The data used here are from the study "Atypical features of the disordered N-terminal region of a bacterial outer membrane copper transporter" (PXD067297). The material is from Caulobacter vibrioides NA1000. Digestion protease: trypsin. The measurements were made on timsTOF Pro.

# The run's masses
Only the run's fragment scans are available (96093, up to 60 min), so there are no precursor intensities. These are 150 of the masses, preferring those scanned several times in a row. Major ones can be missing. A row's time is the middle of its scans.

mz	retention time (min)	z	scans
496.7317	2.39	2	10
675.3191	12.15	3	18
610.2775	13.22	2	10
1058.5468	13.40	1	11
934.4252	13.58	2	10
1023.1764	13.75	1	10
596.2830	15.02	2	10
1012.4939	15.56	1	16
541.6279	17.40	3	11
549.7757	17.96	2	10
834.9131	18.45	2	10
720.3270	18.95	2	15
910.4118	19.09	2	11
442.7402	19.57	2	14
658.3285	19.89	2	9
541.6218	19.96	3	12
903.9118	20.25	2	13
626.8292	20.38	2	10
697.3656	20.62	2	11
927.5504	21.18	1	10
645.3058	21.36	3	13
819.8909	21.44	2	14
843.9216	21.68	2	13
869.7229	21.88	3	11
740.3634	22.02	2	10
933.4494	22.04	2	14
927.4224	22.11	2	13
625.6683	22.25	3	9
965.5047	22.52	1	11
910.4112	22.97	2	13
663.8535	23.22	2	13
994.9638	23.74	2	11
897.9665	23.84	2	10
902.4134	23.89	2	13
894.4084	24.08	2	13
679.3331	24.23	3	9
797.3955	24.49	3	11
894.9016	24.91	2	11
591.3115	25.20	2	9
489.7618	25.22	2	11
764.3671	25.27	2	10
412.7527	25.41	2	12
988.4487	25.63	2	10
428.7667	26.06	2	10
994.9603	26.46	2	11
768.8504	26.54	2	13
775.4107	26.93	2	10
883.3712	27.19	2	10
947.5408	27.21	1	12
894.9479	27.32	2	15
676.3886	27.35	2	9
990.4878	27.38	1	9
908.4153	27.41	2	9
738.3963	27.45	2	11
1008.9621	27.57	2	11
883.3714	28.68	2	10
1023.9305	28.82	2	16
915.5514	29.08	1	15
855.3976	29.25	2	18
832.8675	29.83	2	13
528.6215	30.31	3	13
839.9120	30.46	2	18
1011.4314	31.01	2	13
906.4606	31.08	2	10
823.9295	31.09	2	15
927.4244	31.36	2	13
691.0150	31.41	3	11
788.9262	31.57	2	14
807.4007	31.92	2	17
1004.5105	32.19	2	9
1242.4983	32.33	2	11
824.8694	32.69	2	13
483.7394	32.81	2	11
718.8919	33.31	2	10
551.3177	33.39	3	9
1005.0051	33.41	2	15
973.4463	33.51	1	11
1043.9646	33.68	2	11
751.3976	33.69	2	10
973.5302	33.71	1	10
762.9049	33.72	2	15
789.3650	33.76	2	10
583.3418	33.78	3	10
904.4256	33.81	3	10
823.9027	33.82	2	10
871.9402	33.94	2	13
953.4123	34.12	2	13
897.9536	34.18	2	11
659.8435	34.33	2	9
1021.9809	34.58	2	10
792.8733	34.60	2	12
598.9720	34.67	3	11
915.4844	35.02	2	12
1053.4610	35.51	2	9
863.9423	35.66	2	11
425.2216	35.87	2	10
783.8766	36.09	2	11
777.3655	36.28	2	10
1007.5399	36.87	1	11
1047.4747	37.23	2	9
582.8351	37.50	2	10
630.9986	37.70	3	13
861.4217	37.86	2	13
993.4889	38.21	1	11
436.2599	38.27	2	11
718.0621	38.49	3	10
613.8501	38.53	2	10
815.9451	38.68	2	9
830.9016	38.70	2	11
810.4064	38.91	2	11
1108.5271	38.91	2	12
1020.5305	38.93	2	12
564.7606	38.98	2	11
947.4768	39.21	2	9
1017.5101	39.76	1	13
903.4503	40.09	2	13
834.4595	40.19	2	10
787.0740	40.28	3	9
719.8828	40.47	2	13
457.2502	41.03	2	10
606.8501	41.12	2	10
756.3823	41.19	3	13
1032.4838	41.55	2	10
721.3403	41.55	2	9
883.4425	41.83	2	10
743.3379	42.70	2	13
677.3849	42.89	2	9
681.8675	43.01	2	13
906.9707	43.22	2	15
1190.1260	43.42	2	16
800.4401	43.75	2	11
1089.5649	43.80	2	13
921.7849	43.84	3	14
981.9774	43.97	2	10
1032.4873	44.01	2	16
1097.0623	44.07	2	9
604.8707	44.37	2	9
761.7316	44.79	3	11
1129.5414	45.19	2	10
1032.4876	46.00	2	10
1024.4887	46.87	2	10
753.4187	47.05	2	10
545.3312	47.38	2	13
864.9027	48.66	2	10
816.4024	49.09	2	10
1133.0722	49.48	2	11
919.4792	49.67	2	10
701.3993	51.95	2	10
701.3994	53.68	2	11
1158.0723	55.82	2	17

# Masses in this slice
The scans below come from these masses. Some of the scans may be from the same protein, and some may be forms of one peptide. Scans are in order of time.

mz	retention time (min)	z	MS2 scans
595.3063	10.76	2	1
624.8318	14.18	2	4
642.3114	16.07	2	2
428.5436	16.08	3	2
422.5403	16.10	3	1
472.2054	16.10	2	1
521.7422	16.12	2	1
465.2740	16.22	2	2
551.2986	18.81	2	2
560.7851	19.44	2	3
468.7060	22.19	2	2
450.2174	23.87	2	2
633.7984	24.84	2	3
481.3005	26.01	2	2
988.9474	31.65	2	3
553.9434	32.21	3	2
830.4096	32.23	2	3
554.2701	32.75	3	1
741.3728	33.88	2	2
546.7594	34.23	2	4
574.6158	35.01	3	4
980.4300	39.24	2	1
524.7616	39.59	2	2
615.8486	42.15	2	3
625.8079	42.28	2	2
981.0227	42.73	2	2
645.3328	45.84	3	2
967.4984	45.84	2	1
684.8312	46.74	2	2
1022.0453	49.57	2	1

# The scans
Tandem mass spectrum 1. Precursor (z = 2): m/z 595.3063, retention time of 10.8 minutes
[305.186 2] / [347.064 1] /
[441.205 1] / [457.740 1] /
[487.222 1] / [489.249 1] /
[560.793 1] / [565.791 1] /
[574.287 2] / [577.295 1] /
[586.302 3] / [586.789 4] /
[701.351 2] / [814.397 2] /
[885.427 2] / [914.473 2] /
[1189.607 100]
Proposed peptide: AGFGRPNNAGTK (high, 90%)
Protein: NADH-quinone oxidoreductase subunit F (nuoF, A0A0H3C9B9)
Ions assigned:
y3	305.186
y7	701.351
y9	914.473
y9(2+)	457.740
b5	489.249
b6	586.302
b8	814.397
b9	885.427
parent-NH3(2+)	586.789

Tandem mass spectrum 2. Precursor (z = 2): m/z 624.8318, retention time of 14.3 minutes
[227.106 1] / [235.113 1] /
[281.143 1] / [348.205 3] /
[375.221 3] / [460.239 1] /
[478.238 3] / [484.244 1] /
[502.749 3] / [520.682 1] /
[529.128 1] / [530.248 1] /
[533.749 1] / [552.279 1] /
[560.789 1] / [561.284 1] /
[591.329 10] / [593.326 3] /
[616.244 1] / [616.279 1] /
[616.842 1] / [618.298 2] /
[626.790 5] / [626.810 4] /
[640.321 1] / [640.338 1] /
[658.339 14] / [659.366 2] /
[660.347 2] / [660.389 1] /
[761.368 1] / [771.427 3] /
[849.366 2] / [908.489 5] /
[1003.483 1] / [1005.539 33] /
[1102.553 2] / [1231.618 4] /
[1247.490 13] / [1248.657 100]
Proposed peptide: KDPHIPADEVK (very high, 99%)
Protein: Carboxymethylenebutenolidase (CCNA_00511, A0A0H3C611)
Ions assigned:
y3	375.221
y5	561.284
y5(2+)	281.143
y6	658.339
y7	771.427
y8	908.489
y9	1005.539
y10(2+)	560.789
b4	478.238
b5	591.329
b9	1003.483
b10	1102.553
y6-H2O	640.338
y10-NH3(2+)	552.279
b2-NH3	227.106
b4-H2O	460.239
parent	1248.657
internal PHI	348.205

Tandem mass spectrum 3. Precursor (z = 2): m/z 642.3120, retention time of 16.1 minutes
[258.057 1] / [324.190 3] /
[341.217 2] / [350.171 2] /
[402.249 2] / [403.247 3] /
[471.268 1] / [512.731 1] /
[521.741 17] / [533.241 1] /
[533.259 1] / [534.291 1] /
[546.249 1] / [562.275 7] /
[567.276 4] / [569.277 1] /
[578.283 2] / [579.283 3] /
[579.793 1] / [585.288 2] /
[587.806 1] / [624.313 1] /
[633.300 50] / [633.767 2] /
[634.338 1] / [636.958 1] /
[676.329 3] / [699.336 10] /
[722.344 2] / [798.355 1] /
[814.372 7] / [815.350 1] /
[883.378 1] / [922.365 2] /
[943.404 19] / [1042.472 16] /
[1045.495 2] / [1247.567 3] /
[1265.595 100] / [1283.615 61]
Proposed peptide: QLVEDHC[Carbamidomethyl]GGIR (very high, 99%)
Protein: NADH-quinone oxidoreductase subunit F (nuoF, A0A0H3C9B9)
Ions assigned:
y4	402.249
y5	562.275
y6	699.336
y6(2+)	350.171
y7	814.372
y8	943.404
y9	1042.472
y9(2+)	521.741
y10(2+)	578.283
b3	341.217
b5	585.288
b6	722.344
y9-H2O(2+)	512.731
y10-H2O(2+)	569.277
b3-NH3	324.190
b5-H2O	567.276
b8-NH3	922.365
b10-H2O(2+)	546.249
parent-H2O(2+)	633.300
parent	1283.615

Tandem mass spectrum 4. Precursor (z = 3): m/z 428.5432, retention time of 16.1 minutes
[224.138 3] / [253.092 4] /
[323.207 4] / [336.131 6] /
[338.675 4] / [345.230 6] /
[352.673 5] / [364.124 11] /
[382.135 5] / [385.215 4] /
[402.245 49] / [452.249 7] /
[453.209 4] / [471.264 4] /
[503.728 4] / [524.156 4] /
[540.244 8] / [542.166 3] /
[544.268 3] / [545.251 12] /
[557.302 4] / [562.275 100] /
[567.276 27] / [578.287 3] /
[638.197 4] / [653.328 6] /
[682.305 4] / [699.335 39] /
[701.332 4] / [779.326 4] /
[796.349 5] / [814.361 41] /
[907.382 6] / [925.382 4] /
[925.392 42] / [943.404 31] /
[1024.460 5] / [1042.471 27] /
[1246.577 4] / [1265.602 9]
The same neutral mass as scan 3, in a different charge state and at about the same time. Shared peaks include that scan's y4, y5, y6, y7, y8, y9 and y10(2+).
Proposed peptide: QLVEDHC[Carbamidomethyl]GGIR (very high, 99%)
Protein: NADH-quinone oxidoreductase subunit F (nuoF, A0A0H3C9B9)
Ions assigned:
y4	402.245
y5	562.275
y6	699.335
y7	814.361
y8	943.404
y9	1042.471
y10(2+)	578.287
y4-NH3	385.215
y5-NH3	545.251
y6-NH3	682.305
y7-H2O	796.349
y8-H2O	925.392
y9-H2O	1024.460
b2-H2O	224.138
b3-H2O	323.207
b4-H2O	452.249
b5-H2O	567.276
b6-H2O(2+)	352.673
internal DH	253.092
internal EDH-H2O	364.124
internal EDH	382.135
internal EDHC[Carbamidomethyl]	542.166

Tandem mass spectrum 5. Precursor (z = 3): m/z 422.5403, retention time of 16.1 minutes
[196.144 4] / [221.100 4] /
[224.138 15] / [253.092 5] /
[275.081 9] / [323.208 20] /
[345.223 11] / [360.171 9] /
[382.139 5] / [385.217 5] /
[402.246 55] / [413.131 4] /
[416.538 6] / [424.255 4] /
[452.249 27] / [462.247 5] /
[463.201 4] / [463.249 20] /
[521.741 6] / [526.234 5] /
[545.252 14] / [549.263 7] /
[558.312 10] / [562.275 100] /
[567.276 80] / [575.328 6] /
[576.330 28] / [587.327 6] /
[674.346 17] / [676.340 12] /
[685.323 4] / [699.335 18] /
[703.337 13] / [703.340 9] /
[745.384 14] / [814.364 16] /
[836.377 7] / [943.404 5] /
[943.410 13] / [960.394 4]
Proposed peptide: no reliable match

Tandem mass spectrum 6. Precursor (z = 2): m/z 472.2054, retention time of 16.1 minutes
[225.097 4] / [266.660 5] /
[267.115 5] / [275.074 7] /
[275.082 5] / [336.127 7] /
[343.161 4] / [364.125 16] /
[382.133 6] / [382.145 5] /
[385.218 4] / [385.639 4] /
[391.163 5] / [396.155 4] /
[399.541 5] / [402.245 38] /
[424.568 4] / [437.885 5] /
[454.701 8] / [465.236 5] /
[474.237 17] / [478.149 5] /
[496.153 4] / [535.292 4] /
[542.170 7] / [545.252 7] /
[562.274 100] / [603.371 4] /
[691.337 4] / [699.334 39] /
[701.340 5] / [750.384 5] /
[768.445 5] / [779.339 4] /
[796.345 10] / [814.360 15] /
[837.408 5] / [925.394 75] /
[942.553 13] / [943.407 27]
Relative to scan 4, this peptide measures about 340.21 Da lighter. Recurring here: that scan's y4, y5, y6 and y7.
Proposed peptide: EDHC[Carbamidomethyl]GGIR (very high, 99%)
Protein: NADH-quinone oxidoreductase subunit F (nuoF, A0A0H3C9B9)
Ions assigned:
y4	402.245
y5	562.274
y6	699.334
y7	814.360
b3	382.133
b4	542.170
y4-NH3	385.218
y5-NH3	545.252
y7-H2O	796.345
b3-H2O	364.125
parent	943.407
internal C[Carbamidomethyl]GG	275.082

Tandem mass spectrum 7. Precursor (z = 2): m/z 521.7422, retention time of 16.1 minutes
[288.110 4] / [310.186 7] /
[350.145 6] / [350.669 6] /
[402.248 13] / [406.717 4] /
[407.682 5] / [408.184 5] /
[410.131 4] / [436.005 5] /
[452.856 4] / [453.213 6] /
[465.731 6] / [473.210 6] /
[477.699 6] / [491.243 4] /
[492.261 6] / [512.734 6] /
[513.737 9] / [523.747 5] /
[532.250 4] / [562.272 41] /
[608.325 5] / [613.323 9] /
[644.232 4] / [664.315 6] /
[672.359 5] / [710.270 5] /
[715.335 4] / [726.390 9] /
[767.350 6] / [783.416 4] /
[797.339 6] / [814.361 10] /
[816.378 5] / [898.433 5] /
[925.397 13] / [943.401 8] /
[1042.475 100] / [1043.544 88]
Against scan 6, the neutral mass is about 99.07 Da heavier. Shared peaks include that scan's y4, y5 and y7.
Proposed peptide: VEDHC[Carbamidomethyl]GGIR (very high, 98%)
Protein: NADH-quinone oxidoreductase subunit F (nuoF, A0A0H3C9B9)
Ions assigned:
y4	402.248
y5	562.272
y7	814.361
y7(2+)	407.682
y8	943.401
y7-NH3	797.339
y8-H2O	925.397
parent-H2O(2+)	512.734
parent	1042.475

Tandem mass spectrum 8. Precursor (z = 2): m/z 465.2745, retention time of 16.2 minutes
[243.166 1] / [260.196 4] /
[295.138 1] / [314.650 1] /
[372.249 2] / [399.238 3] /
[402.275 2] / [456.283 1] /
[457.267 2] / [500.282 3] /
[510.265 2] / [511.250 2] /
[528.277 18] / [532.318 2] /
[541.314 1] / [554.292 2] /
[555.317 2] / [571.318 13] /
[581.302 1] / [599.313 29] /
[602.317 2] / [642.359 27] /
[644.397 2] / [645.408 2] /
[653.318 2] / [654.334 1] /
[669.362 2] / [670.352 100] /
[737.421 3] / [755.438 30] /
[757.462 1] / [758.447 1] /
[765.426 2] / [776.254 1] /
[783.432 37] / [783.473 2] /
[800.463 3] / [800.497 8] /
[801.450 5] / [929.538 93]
Proposed peptide: ERLEAAIK (very high, 99%)
Protein: NADH-quinone oxidoreductase subunit F (nuoF, A0A0H3C9B9)
Ions assigned:
y2	260.196
y4	402.275
y6	644.397
y7	800.497
b3	399.238
b4	528.277
b5	599.313
b6	670.352
b7	783.432
y2-NH3	243.166
y7-NH3	783.473
b4-H2O	510.265
b4-NH3	511.250
b5-H2O	581.302
b6-NH3	653.318
b7-H2O	765.426
a4	500.282
a5	571.318
a6	642.359
a7	755.438
parent	929.538

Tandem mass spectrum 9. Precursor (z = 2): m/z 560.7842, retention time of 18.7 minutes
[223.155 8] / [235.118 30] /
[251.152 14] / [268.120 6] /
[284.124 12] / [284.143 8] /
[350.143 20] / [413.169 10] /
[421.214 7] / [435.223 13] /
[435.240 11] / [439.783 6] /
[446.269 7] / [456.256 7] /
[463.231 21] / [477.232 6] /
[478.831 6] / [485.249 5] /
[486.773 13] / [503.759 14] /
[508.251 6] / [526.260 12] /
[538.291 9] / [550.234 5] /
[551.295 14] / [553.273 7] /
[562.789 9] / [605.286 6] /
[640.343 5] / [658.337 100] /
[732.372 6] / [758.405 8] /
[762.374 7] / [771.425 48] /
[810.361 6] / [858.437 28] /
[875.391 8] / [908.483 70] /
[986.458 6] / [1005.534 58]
Compared with scan 2, this peptide measures about 128.10 Da lighter. Shared peaks include scan 2's y6, y7, y8 and y9. Shifted by that mass: that scan's b4 to 350.143 (b3 here), b5 to 463.231 (b4 here), b9 to 875.391 (b8 here).
Proposed peptide: DPHIPADEVK (very high, 99%)
Protein: Carboxymethylenebutenolidase (CCNA_00511, A0A0H3C611)
Ions assigned:
y6	658.337
y7	771.425
y8	908.483
y9	1005.534
b3	350.143
b4	463.231
b8	875.391
internal HI-CO	223.155
internal PH	235.118
internal HI	251.152
internal PAD	284.124
internal PADE	413.169

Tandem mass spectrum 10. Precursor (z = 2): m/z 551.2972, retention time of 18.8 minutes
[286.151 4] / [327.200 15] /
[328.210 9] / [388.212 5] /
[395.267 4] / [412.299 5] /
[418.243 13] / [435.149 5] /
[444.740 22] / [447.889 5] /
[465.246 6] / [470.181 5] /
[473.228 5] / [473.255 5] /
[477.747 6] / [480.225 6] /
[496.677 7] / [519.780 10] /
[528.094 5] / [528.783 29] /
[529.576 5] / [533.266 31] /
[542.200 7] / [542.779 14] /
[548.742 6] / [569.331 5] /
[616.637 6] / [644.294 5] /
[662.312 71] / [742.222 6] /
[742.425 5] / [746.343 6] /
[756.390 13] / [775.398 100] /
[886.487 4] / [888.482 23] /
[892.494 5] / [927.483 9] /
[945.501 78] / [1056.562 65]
Proposed peptide: [Carbamidomethyl]-VGILEDKDR (high, 85%)
Protein: NADH-quinone oxidoreductase subunit F (nuoF, A0A0H3C9B9)
Ions assigned:
y3	418.243
y4	533.266
y5	662.312
y6	775.398
y7	888.482
y7(2+)	444.740
y8	945.501
y8(2+)	473.255
b3	327.200
b5	569.331
b8	927.483
y5-H2O	644.294

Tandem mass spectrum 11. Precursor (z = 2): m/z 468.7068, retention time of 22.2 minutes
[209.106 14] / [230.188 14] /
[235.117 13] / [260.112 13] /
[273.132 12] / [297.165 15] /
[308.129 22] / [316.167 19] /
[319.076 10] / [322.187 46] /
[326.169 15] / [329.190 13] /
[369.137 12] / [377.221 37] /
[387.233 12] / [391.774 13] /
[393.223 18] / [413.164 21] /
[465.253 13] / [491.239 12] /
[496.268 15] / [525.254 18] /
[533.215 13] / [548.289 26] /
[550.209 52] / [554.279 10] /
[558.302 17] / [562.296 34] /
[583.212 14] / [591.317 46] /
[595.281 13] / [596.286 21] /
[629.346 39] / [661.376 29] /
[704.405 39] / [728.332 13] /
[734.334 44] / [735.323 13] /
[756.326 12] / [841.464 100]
Proposed peptide: AMLAHAC[Carbamidomethyl]Y (low, 45%)
Protein: NADH-quinone oxidoreductase subunit F (nuoF, A0A0H3C9B9), if the peptide is right
Ions assigned:
y4	550.209
y6	734.334
b3	316.167

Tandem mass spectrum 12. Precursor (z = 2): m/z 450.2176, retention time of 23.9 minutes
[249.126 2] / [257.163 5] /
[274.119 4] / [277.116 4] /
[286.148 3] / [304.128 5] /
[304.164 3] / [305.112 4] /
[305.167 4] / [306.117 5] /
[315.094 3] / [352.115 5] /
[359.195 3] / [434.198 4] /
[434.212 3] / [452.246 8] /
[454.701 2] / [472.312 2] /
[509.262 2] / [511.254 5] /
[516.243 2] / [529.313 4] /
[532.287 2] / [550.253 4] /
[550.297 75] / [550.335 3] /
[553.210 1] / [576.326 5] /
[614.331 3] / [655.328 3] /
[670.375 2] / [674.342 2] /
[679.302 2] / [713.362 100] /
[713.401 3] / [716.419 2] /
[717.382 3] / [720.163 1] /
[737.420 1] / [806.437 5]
Proposed peptide: GEYVFER (moderate, 80%)
Protein: NADH-quinone oxidoreductase subunit F (nuoF, A0A0H3C9B9), if the peptide is right
Ions assigned:
y2	304.164
y4	550.297
y5	713.362
y2-H2O	286.148
y3-NH3	434.198
y4-H2O	532.287
internal FE	277.116

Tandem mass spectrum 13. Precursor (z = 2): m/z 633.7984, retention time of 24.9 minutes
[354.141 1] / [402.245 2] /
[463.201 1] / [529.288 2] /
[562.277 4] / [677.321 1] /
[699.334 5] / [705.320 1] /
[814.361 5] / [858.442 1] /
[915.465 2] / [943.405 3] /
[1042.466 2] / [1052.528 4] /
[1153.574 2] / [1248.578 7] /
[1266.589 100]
Compared with scan 4, this peptide measures about 17.03 Da lighter. Recurring here: that scan's y4, y5, y6, y7, y8 and y9.
Proposed peptide: [Gln->pyro-Glu]-QLVEDHC[Carbamidomethyl]GGIR (very high, 99%)
Protein: NADH-quinone oxidoreductase subunit F (nuoF, A0A0H3C9B9)
Ions assigned:
y4	402.245
y5	562.277
y6	699.334
y7	814.361
y8	943.405
y9	1042.466
b6	705.320
y8-H2O(2+)	463.201
a6	677.321
parent	1266.589

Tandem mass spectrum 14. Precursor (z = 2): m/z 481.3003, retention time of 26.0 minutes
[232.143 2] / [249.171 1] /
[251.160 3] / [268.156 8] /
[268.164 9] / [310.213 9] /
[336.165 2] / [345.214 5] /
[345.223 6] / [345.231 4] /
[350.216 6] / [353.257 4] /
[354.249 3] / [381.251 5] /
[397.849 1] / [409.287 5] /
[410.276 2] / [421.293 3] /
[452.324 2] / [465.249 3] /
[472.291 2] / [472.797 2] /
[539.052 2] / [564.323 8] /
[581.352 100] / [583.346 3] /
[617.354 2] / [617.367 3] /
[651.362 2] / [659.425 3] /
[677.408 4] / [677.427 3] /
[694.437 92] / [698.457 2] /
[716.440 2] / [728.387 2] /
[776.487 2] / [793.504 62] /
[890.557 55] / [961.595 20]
Proposed peptide: APVIVHLGR (very high, 99%)
Protein: Carboxymethylenebutenolidase (CCNA_00511, A0A0H3C611)
Ions assigned:
y2	232.143
y3	345.223
y5	581.352
y6	694.437
y7	793.504
y8	890.557
b3	268.164
b4	381.251
b6	617.367
y4-NH3	465.249
y5-NH3	564.323
y6-NH3	677.408
y7-NH3	776.487
a4	353.257
parent-H2O(2+)	472.291
parent	961.595
internal PVI	310.213
internal IVH	350.216
internal PVIVHL	659.425
parent-H2O(2+) M+1	472.797

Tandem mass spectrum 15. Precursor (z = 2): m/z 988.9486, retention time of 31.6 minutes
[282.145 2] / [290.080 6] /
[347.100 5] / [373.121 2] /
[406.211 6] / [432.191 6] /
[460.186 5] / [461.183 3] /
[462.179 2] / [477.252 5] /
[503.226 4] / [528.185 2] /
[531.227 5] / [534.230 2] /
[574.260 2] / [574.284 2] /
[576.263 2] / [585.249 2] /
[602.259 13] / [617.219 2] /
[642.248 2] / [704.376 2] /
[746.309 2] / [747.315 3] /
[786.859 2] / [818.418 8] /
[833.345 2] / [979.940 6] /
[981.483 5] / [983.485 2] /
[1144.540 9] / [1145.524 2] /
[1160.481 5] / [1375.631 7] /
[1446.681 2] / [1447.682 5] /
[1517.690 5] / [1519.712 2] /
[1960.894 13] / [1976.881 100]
Proposed peptide: C[Carbamidomethyl]EGIAAGSSYYGGQVAGMAK (very high, 99%)
Protein: Carboxymethylenebutenolidase (CCNA_00511, A0A0H3C611)
Ions assigned:
y4	406.211
y5	477.252
y7	704.376
y9	818.418
y10	981.483
y11	1144.540
y14	1375.631
y15	1446.681
y16	1517.690
b2	290.080
b3	347.100
b4	460.186
b5	531.227
b6	602.259
b8	746.309
b9	833.345
a4	432.191
a5	503.226
parent-H2O(2+)	979.940
parent	1976.881

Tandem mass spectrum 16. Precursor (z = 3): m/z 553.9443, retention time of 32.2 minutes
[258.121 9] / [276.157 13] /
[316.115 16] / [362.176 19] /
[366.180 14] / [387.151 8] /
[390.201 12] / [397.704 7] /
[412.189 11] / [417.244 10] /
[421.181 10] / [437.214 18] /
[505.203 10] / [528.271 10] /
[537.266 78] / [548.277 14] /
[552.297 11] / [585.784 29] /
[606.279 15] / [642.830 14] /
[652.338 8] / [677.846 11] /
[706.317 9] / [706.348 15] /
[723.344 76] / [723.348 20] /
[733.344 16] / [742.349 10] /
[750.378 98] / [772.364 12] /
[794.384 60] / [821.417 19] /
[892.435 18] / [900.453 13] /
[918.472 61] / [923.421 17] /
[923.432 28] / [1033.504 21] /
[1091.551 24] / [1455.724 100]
Proposed peptide: GFTALHDPAGFENGVK (very high, 99%)
Protein: Carboxymethylenebutenolidase (CCNA_00511, A0A0H3C611)
Ions assigned:
y4	417.244
y7	750.378
y8	821.417
y9	918.472
y10	1033.504
y11(2+)	585.784
y13(2+)	677.846
y14	1455.724
b7	742.349
y5-H2O	528.271
y7-NH3	733.344
y9-H2O	900.453
b9-H2O	892.435
parent-NH3(3+)	548.277
internal LHD	366.180
internal HDPA	421.181
internal ALHD	437.214

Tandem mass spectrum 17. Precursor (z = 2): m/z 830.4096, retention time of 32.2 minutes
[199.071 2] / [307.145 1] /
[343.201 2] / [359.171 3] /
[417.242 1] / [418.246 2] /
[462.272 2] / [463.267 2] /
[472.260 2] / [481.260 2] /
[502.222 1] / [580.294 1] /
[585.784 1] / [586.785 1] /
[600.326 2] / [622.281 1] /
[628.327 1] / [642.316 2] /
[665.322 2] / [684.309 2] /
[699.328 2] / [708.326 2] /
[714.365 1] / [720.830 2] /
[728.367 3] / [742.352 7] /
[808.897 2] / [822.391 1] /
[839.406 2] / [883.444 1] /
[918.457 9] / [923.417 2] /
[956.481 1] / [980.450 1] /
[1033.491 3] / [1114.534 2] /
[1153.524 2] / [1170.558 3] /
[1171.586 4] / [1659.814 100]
The same neutral mass as scan 16, at another charge and at about the same time. Recurring here: scan 16's b7, y4, y9, y10 and y11(2+).
Proposed peptide: GFTALHDPAGFENGVK (very high, 99%)
Protein: Carboxymethylenebutenolidase (CCNA_00511, A0A0H3C611)
Ions assigned:
y4	417.242
y9	918.457
y10	1033.491
y11	1170.558
y11(2+)	585.784
y12(2+)	642.316
y14(2+)	728.367
b7	742.352
b8	839.406
b11	1114.534
b12(2+)	622.281
y11-NH3	1153.524
b4-H2O	359.171
b5-H2O	472.260
parent	1659.814

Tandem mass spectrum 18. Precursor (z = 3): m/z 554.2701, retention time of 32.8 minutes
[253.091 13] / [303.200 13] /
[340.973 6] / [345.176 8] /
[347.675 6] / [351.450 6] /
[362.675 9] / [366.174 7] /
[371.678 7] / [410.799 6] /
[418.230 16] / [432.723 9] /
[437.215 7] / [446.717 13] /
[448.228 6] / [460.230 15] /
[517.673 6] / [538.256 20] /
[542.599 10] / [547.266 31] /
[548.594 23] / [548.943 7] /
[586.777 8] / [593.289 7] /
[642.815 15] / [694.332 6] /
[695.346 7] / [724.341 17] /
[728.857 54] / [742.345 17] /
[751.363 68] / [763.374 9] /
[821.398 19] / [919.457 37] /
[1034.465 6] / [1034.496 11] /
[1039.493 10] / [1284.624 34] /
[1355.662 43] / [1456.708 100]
Against scan 16, the neutral mass is about 0.98 Da heavier. The peaks in common include that scan's b7. Moved by the same mass: that scan's y4 to 418.230, y7 to 751.363, y9 to 919.457, y14 to 1456.708.
Proposed peptide: GFTALHDPAGFEN[Deamidated]GVK (very high, 98%)
Protein: Carboxymethylenebutenolidase (CCNA_00511, A0A0H3C611)
Ions assigned:
y3	303.200
y4	418.230
y5	547.266
y6	694.332
y6(2+)	347.675
y7	751.363
y9	919.457
y9(2+)	460.230
y12	1284.624
y12(2+)	642.815
y13	1355.662
y14	1456.708
y14(2+)	728.857
b7	742.345
b7(2+)	371.678
b7-H2O	724.341
b7-H2O(2+)	362.675
b8-H2O	821.398
b9-H2O(2+)	446.717
parent-NH3(3+)	548.594
internal LHD	366.174
internal ALHD	437.215

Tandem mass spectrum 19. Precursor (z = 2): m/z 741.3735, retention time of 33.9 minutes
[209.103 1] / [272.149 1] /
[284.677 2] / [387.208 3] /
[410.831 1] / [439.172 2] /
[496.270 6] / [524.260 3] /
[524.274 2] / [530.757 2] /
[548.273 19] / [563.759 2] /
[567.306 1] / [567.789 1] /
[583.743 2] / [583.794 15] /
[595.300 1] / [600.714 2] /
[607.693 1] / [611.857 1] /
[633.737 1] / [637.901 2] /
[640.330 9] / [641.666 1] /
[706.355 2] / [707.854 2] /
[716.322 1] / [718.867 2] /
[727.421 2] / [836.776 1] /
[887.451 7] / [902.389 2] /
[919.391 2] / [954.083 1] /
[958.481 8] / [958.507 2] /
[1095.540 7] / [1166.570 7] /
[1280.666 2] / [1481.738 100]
Proposed peptide: AMLAHAC[Carbamidomethyl]YIYIR (very high, 99%)
Protein: NADH-quinone oxidoreductase subunit F (nuoF, A0A0H3C9B9)
Ions assigned:
y5	727.421
y6	887.451
y7	958.481
y8	1095.540
y8(2+)	548.273
y9	1166.570
y9(2+)	583.794
y10(2+)	640.330
b4	387.208
b5	524.260
b6	595.300
a5	496.270
a6	567.306
parent	1481.738

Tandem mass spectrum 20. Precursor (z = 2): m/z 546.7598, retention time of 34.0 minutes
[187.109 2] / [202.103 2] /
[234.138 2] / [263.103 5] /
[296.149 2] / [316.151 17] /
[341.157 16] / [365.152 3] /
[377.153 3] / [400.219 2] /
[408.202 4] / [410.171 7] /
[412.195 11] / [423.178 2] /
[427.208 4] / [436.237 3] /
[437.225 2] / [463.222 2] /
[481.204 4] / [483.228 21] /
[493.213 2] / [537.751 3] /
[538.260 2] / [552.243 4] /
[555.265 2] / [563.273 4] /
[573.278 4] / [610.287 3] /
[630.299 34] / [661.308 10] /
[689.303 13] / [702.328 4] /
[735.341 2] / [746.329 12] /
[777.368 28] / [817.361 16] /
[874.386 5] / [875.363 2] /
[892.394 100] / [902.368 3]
Proposed peptide: TVDFFAAHGAG (very high, 99%)
Protein: Carboxymethylenebutenolidase (CCNA_00511, A0A0H3C611)
Ions assigned:
y4	341.157
y5	412.195
y6	483.228
y7	630.299
y8	777.368
y9	892.394
b3	316.151
b4	463.222
b5	610.287
y9-H2O	874.386
parent-H2O(2+)	537.751
internal DF	263.103
internal DFF	410.171
internal FAAH	427.208

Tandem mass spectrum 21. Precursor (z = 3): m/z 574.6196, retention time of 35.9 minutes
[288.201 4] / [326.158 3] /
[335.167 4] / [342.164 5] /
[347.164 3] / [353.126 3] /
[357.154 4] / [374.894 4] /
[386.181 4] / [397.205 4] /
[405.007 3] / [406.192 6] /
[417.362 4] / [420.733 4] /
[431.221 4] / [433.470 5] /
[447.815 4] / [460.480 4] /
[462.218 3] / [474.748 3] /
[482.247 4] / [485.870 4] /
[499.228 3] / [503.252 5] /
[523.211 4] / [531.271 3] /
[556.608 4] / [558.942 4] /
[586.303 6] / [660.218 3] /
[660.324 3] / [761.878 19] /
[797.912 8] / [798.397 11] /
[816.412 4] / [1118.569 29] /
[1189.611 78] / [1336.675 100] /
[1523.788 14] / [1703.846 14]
Proposed peptide: GAAWFAGFGRPNNAGTK (high, 90%)
Protein: NADH-quinone oxidoreductase subunit F (nuoF, A0A0H3C9B9)
Ions assigned:
y10(2+)	531.271
y12	1189.611
y13	1336.675
y14(2+)	761.878
b4	386.181
b11	1118.569
y6-H2O	586.303
y13-NH3(2+)	660.324
internal RPNN	482.247

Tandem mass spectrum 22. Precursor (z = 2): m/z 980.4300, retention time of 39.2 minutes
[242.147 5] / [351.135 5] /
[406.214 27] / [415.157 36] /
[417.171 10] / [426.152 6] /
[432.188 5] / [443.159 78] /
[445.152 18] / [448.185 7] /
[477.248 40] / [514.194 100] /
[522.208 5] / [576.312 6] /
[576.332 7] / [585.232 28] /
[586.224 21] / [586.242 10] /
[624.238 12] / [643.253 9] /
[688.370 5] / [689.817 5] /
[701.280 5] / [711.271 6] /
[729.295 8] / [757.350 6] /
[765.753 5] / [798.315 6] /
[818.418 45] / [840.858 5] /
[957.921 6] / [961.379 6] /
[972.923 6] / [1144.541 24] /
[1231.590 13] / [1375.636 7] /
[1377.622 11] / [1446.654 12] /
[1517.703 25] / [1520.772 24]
Proposed peptide: C[Pyro-carbamidomethyl]EGIAAGSSYYGGQVAGMAK (very low, 35%)
Protein: Carboxymethylenebutenolidase (CCNA_00511, A0A0H3C611), if the peptide is right
Ions assigned:
y4	406.214
y5	477.248
y6	576.312
y9	818.418
y11	1144.541
y12	1231.590
y14	1375.636
y15	1446.654
y16	1517.703
b4	443.159
b5	514.194
b6	585.232
b8	729.295
b7-H2O	624.238
b8-H2O	711.271
b9-H2O	798.315
b10-H2O	961.379
internal GIA	242.147

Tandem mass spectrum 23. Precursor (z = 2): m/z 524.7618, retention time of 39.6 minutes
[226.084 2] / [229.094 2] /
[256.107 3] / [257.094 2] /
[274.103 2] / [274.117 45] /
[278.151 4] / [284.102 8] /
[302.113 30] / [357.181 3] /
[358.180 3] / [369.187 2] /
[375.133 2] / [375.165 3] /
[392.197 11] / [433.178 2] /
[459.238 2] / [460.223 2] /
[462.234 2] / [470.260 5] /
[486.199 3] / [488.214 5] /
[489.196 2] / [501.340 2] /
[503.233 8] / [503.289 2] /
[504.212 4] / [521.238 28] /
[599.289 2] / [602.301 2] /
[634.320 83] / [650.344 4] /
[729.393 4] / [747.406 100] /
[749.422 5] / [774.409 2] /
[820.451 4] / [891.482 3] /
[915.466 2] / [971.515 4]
Proposed peptide: DWIIENMK (very high, 99%)
Protein: NADH-quinone oxidoreductase subunit F (nuoF, A0A0H3C9B9)
Ions assigned:
y2	278.151
y3	392.197
y4	521.238
y5	634.320
y6	747.406
b2	302.113
y3-NH3	375.165
y4-H2O	503.233
y4-NH3	504.212
y6-H2O	729.393
y7-H2O	915.466
b2-H2O	284.102
a2	274.117
internal ENM	375.133
internal IIEN	470.260
internal IENM	488.214

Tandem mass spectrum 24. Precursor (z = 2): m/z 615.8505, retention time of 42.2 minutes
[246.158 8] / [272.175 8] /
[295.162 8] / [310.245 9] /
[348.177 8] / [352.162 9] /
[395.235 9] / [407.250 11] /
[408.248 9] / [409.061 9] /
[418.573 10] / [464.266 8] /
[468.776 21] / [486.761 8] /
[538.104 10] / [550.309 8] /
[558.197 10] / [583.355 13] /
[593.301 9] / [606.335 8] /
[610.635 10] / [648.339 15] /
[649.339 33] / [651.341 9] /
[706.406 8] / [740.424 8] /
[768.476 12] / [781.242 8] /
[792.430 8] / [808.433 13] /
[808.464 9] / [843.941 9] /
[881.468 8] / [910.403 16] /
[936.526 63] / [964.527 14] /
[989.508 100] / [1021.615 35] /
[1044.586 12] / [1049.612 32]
Proposed peptide: LKPPFPAGAGLY (moderate, 65%)
Protein: NADH-quinone oxidoreductase subunit F (nuoF, A0A0H3C9B9), if the peptide is right
Ions assigned:
y2	295.162
y7	648.339
y10	989.508
b5	583.355
b8	808.464
b10	936.526
b10(2+)	468.776
b11	1049.612
a11	1021.615

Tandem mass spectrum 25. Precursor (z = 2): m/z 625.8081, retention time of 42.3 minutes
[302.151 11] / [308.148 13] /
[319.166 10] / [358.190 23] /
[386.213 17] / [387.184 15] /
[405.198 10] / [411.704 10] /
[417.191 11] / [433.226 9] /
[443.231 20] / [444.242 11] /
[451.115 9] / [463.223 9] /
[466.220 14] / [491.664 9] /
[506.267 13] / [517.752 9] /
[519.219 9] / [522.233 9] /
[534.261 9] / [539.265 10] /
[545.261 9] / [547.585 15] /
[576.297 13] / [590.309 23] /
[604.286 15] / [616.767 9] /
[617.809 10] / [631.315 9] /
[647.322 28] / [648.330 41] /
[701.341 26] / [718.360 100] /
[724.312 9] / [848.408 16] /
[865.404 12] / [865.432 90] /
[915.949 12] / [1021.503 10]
Proposed peptide: GAAWFAGFGRPN (very high, 99%)
Protein: NADH-quinone oxidoreductase subunit F (nuoF, A0A0H3C9B9)
Ions assigned:
y3	386.213
y4	443.231
y5	590.309
y6	647.322
y7	718.360
y8	865.432
y8(2+)	433.226
b6	604.286
b9	865.404
b10	1021.503
y7-NH3	701.341
y8-NH3	848.408
y9-NH3(2+)	517.752

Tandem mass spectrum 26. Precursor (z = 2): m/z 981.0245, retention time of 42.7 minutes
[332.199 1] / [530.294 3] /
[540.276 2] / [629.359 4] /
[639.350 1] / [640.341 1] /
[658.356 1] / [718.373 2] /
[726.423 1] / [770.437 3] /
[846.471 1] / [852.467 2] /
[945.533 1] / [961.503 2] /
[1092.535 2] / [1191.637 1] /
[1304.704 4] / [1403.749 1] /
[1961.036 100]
Proposed peptide: SGLGTAAVIVMDKDTDLVR (high, 90%)
Protein: NADH-quinone oxidoreductase subunit F (nuoF, A0A0H3C9B9)
Ions assigned:
y6	718.373
y7	846.471
y8	961.503
y9	1092.535
y11	1304.704
y12	1403.749
y16(2+)	852.467
b9	770.437
b7-H2O	540.276
b8-H2O	639.350
parent	1961.036

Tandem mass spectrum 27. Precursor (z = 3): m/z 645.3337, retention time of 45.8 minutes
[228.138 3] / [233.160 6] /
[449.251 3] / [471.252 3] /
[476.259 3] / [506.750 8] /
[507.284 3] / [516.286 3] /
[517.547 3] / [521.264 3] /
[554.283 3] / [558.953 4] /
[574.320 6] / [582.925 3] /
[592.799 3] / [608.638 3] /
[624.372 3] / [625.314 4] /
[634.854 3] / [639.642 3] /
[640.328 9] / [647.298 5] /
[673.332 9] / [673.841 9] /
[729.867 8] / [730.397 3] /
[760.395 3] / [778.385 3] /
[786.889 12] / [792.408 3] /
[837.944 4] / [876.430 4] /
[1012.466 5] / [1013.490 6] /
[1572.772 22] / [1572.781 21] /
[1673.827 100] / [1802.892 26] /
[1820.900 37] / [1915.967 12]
Proposed peptide: IFTNLYGLHDWGLEGAK (very high, 99%)
Protein: NADH-quinone oxidoreductase subunit F (nuoF, A0A0H3C9B9)
Ions assigned:
y6	574.320
y7	760.395
y9	1012.466
y9(2+)	506.750
y12(2+)	673.332
y13(2+)	729.867
y14	1572.781
y14(2+)	786.889
y15	1673.827
y16	1820.900
b4	476.259
y10-H2O(2+)	554.283
y14-NH3(2+)	778.385
y16-H2O	1802.892
b7-NH3	792.408

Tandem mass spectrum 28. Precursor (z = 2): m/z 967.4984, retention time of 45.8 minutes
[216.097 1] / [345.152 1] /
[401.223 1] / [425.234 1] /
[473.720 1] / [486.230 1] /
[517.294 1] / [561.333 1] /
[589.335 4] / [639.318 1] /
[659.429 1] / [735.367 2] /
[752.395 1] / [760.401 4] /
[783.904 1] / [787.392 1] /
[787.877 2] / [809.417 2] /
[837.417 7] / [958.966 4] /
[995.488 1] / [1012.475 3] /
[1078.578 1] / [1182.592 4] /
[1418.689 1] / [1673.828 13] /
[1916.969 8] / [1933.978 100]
Same neutral mass as scan 27, at another charge and at about the same time. Shared peaks include scan 27's y7, y9 and y15.
Proposed peptide: IFTNLYGLHDWGLEGAK (high, 90%)
Protein: NADH-quinone oxidoreductase subunit F (nuoF, A0A0H3C9B9)
Ions assigned:
y5	517.294
y7	760.401
y9	1012.475
y11	1182.592
y15	1673.828
y15(2+)	837.417
b5	589.335
b6	752.395
b7	809.417
b6-NH3	735.367
parent-NH3(2+)	958.966
parent	1933.978

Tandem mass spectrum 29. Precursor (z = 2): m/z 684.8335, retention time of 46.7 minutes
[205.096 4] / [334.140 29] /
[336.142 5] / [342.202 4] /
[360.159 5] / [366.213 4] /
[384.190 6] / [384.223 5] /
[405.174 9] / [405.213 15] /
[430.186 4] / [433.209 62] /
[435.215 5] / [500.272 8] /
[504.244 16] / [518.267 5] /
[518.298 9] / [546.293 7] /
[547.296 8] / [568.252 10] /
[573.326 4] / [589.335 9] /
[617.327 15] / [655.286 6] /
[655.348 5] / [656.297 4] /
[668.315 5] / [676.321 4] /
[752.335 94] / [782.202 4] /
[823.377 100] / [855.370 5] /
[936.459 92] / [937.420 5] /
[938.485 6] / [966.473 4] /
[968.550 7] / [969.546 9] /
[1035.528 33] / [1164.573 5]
Proposed peptide: GFEVIAPSMFDR (moderate, 65%); GFEVLAPSMFDR (very low, 35%)
Protein: Carboxymethylenebutenolidase (CCNA_00511, A0A0H3C611)
Ions assigned for the leading candidate:
y4	568.252
y5	655.286
y6	752.335
y7	823.377
y8	936.459
y9	1035.528
y9(2+)	518.267
y10	1164.573
b2	205.096
b3	334.140
b4	433.209
b5	546.293
b6	617.327
a4	405.213
a5	518.298
a6	589.335
parent-NH3(2+)	676.321
internal EVI	342.202

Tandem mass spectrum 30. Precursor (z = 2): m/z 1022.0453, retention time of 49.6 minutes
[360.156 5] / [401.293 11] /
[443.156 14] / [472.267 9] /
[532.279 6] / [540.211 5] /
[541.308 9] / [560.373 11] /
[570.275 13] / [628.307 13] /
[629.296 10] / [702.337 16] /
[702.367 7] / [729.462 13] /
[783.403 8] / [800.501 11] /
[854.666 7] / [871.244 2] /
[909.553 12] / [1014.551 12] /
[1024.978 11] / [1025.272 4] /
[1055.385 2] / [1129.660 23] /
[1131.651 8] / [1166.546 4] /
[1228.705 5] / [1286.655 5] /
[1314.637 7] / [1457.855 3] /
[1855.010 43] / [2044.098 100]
Proposed peptide: GMPTTVNNVESIAVAGTILR (high, 85%)
Protein: NADH-quinone oxidoreductase subunit F (nuoF, A0A0H3C9B9)
Ions assigned:
y3	401.293
y7	729.462
y8	800.501
y11	1129.660
y18	1855.010
b13	1314.637

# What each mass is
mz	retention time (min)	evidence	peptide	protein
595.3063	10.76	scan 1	AGFGRPNNAGTK	nuoF
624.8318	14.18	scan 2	KDPHIPADEVK	Carboxymethylenebutenolidase (A0A0H3C611)
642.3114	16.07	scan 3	QLVEDHC[Carbamidomethyl]GGIR	nuoF
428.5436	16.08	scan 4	QLVEDHC[Carbamidomethyl]GGIR	nuoF
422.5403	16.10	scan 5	unknown	-
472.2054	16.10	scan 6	EDHC[Carbamidomethyl]GGIR	nuoF
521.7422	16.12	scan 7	VEDHC[Carbamidomethyl]GGIR	nuoF
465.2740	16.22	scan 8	ERLEAAIK	nuoF
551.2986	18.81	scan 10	[Carbamidomethyl]-VGILEDKDR	nuoF
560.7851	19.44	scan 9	DPHIPADEVK	Carboxymethylenebutenolidase (A0A0H3C611)
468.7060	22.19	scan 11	AMLAHAC[Carbamidomethyl]Y (only a guess)	nuoF, if the peptide is right
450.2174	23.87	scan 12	GEYVFER (uncertain)	nuoF, if the peptide is right
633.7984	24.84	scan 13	[Gln->pyro-Glu]-QLVEDHC[Carbamidomethyl]GGIR	nuoF
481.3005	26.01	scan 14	APVIVHLGR	Carboxymethylenebutenolidase (A0A0H3C611)
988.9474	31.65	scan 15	C[Carbamidomethyl]EGIAAGSSYYGGQVAGMAK	Carboxymethylenebutenolidase (A0A0H3C611)
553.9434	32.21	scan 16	GFTALHDPAGFENGVK	Carboxymethylenebutenolidase (A0A0H3C611)
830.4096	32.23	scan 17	GFTALHDPAGFENGVK	Carboxymethylenebutenolidase (A0A0H3C611)
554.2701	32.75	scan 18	GFTALHDPAGFEN[Deamidated]GVK	Carboxymethylenebutenolidase (A0A0H3C611)
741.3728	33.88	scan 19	AMLAHAC[Carbamidomethyl]YIYIR	nuoF
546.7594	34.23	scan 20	TVDFFAAHGAG	Carboxymethylenebutenolidase (A0A0H3C611)
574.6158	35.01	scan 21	GAAWFAGFGRPNNAGTK	nuoF
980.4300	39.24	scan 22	C[Pyro-carbamidomethyl]EGIAAGSSYYGGQVAGMAK (only a guess)	Carboxymethylenebutenolidase (A0A0H3C611), if the peptide is right
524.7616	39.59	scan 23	DWIIENMK	nuoF
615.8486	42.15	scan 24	LKPPFPAGAGLY (uncertain)	nuoF, if the peptide is right
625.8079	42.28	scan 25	GAAWFAGFGRPN	nuoF
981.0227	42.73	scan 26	SGLGTAAVIVMDKDTDLVR	nuoF
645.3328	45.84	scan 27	IFTNLYGLHDWGLEGAK	nuoF
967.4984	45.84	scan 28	IFTNLYGLHDWGLEGAK	nuoF
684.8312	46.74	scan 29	GFEVIAPSMFDR (I or L uncertain)	Carboxymethylenebutenolidase (A0A0H3C611)
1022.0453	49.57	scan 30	GMPTTVNNVESIAVAGTILR	nuoF

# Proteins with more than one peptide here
- Scans 1, 3, 4, 6, 7, 8, 10, 13, 19, 21, 23, 25, 26, 27, 28 and 30: 13 peptides of NADH-quinone oxidoreductase subunit F (nuoF, A0A0H3C9B9). These scans cover residues 2-27, 44-51, 119-130, 138-145, 207-226, 228-244, 268-278 and 317-335 of its 439 residues. Scans 11, 12 and 24 may belong here too.
- Scans 2, 9, 14, 15, 16, 17, 18, 20 and 29: 7 peptides of Carboxymethylenebutenolidase (CCNA_00511, A0A0H3C611). These scans cover residues 55-66, 70-85, 131-150, 155-174 and 216-226 of its 226 residues. Scan 22 may belong here too.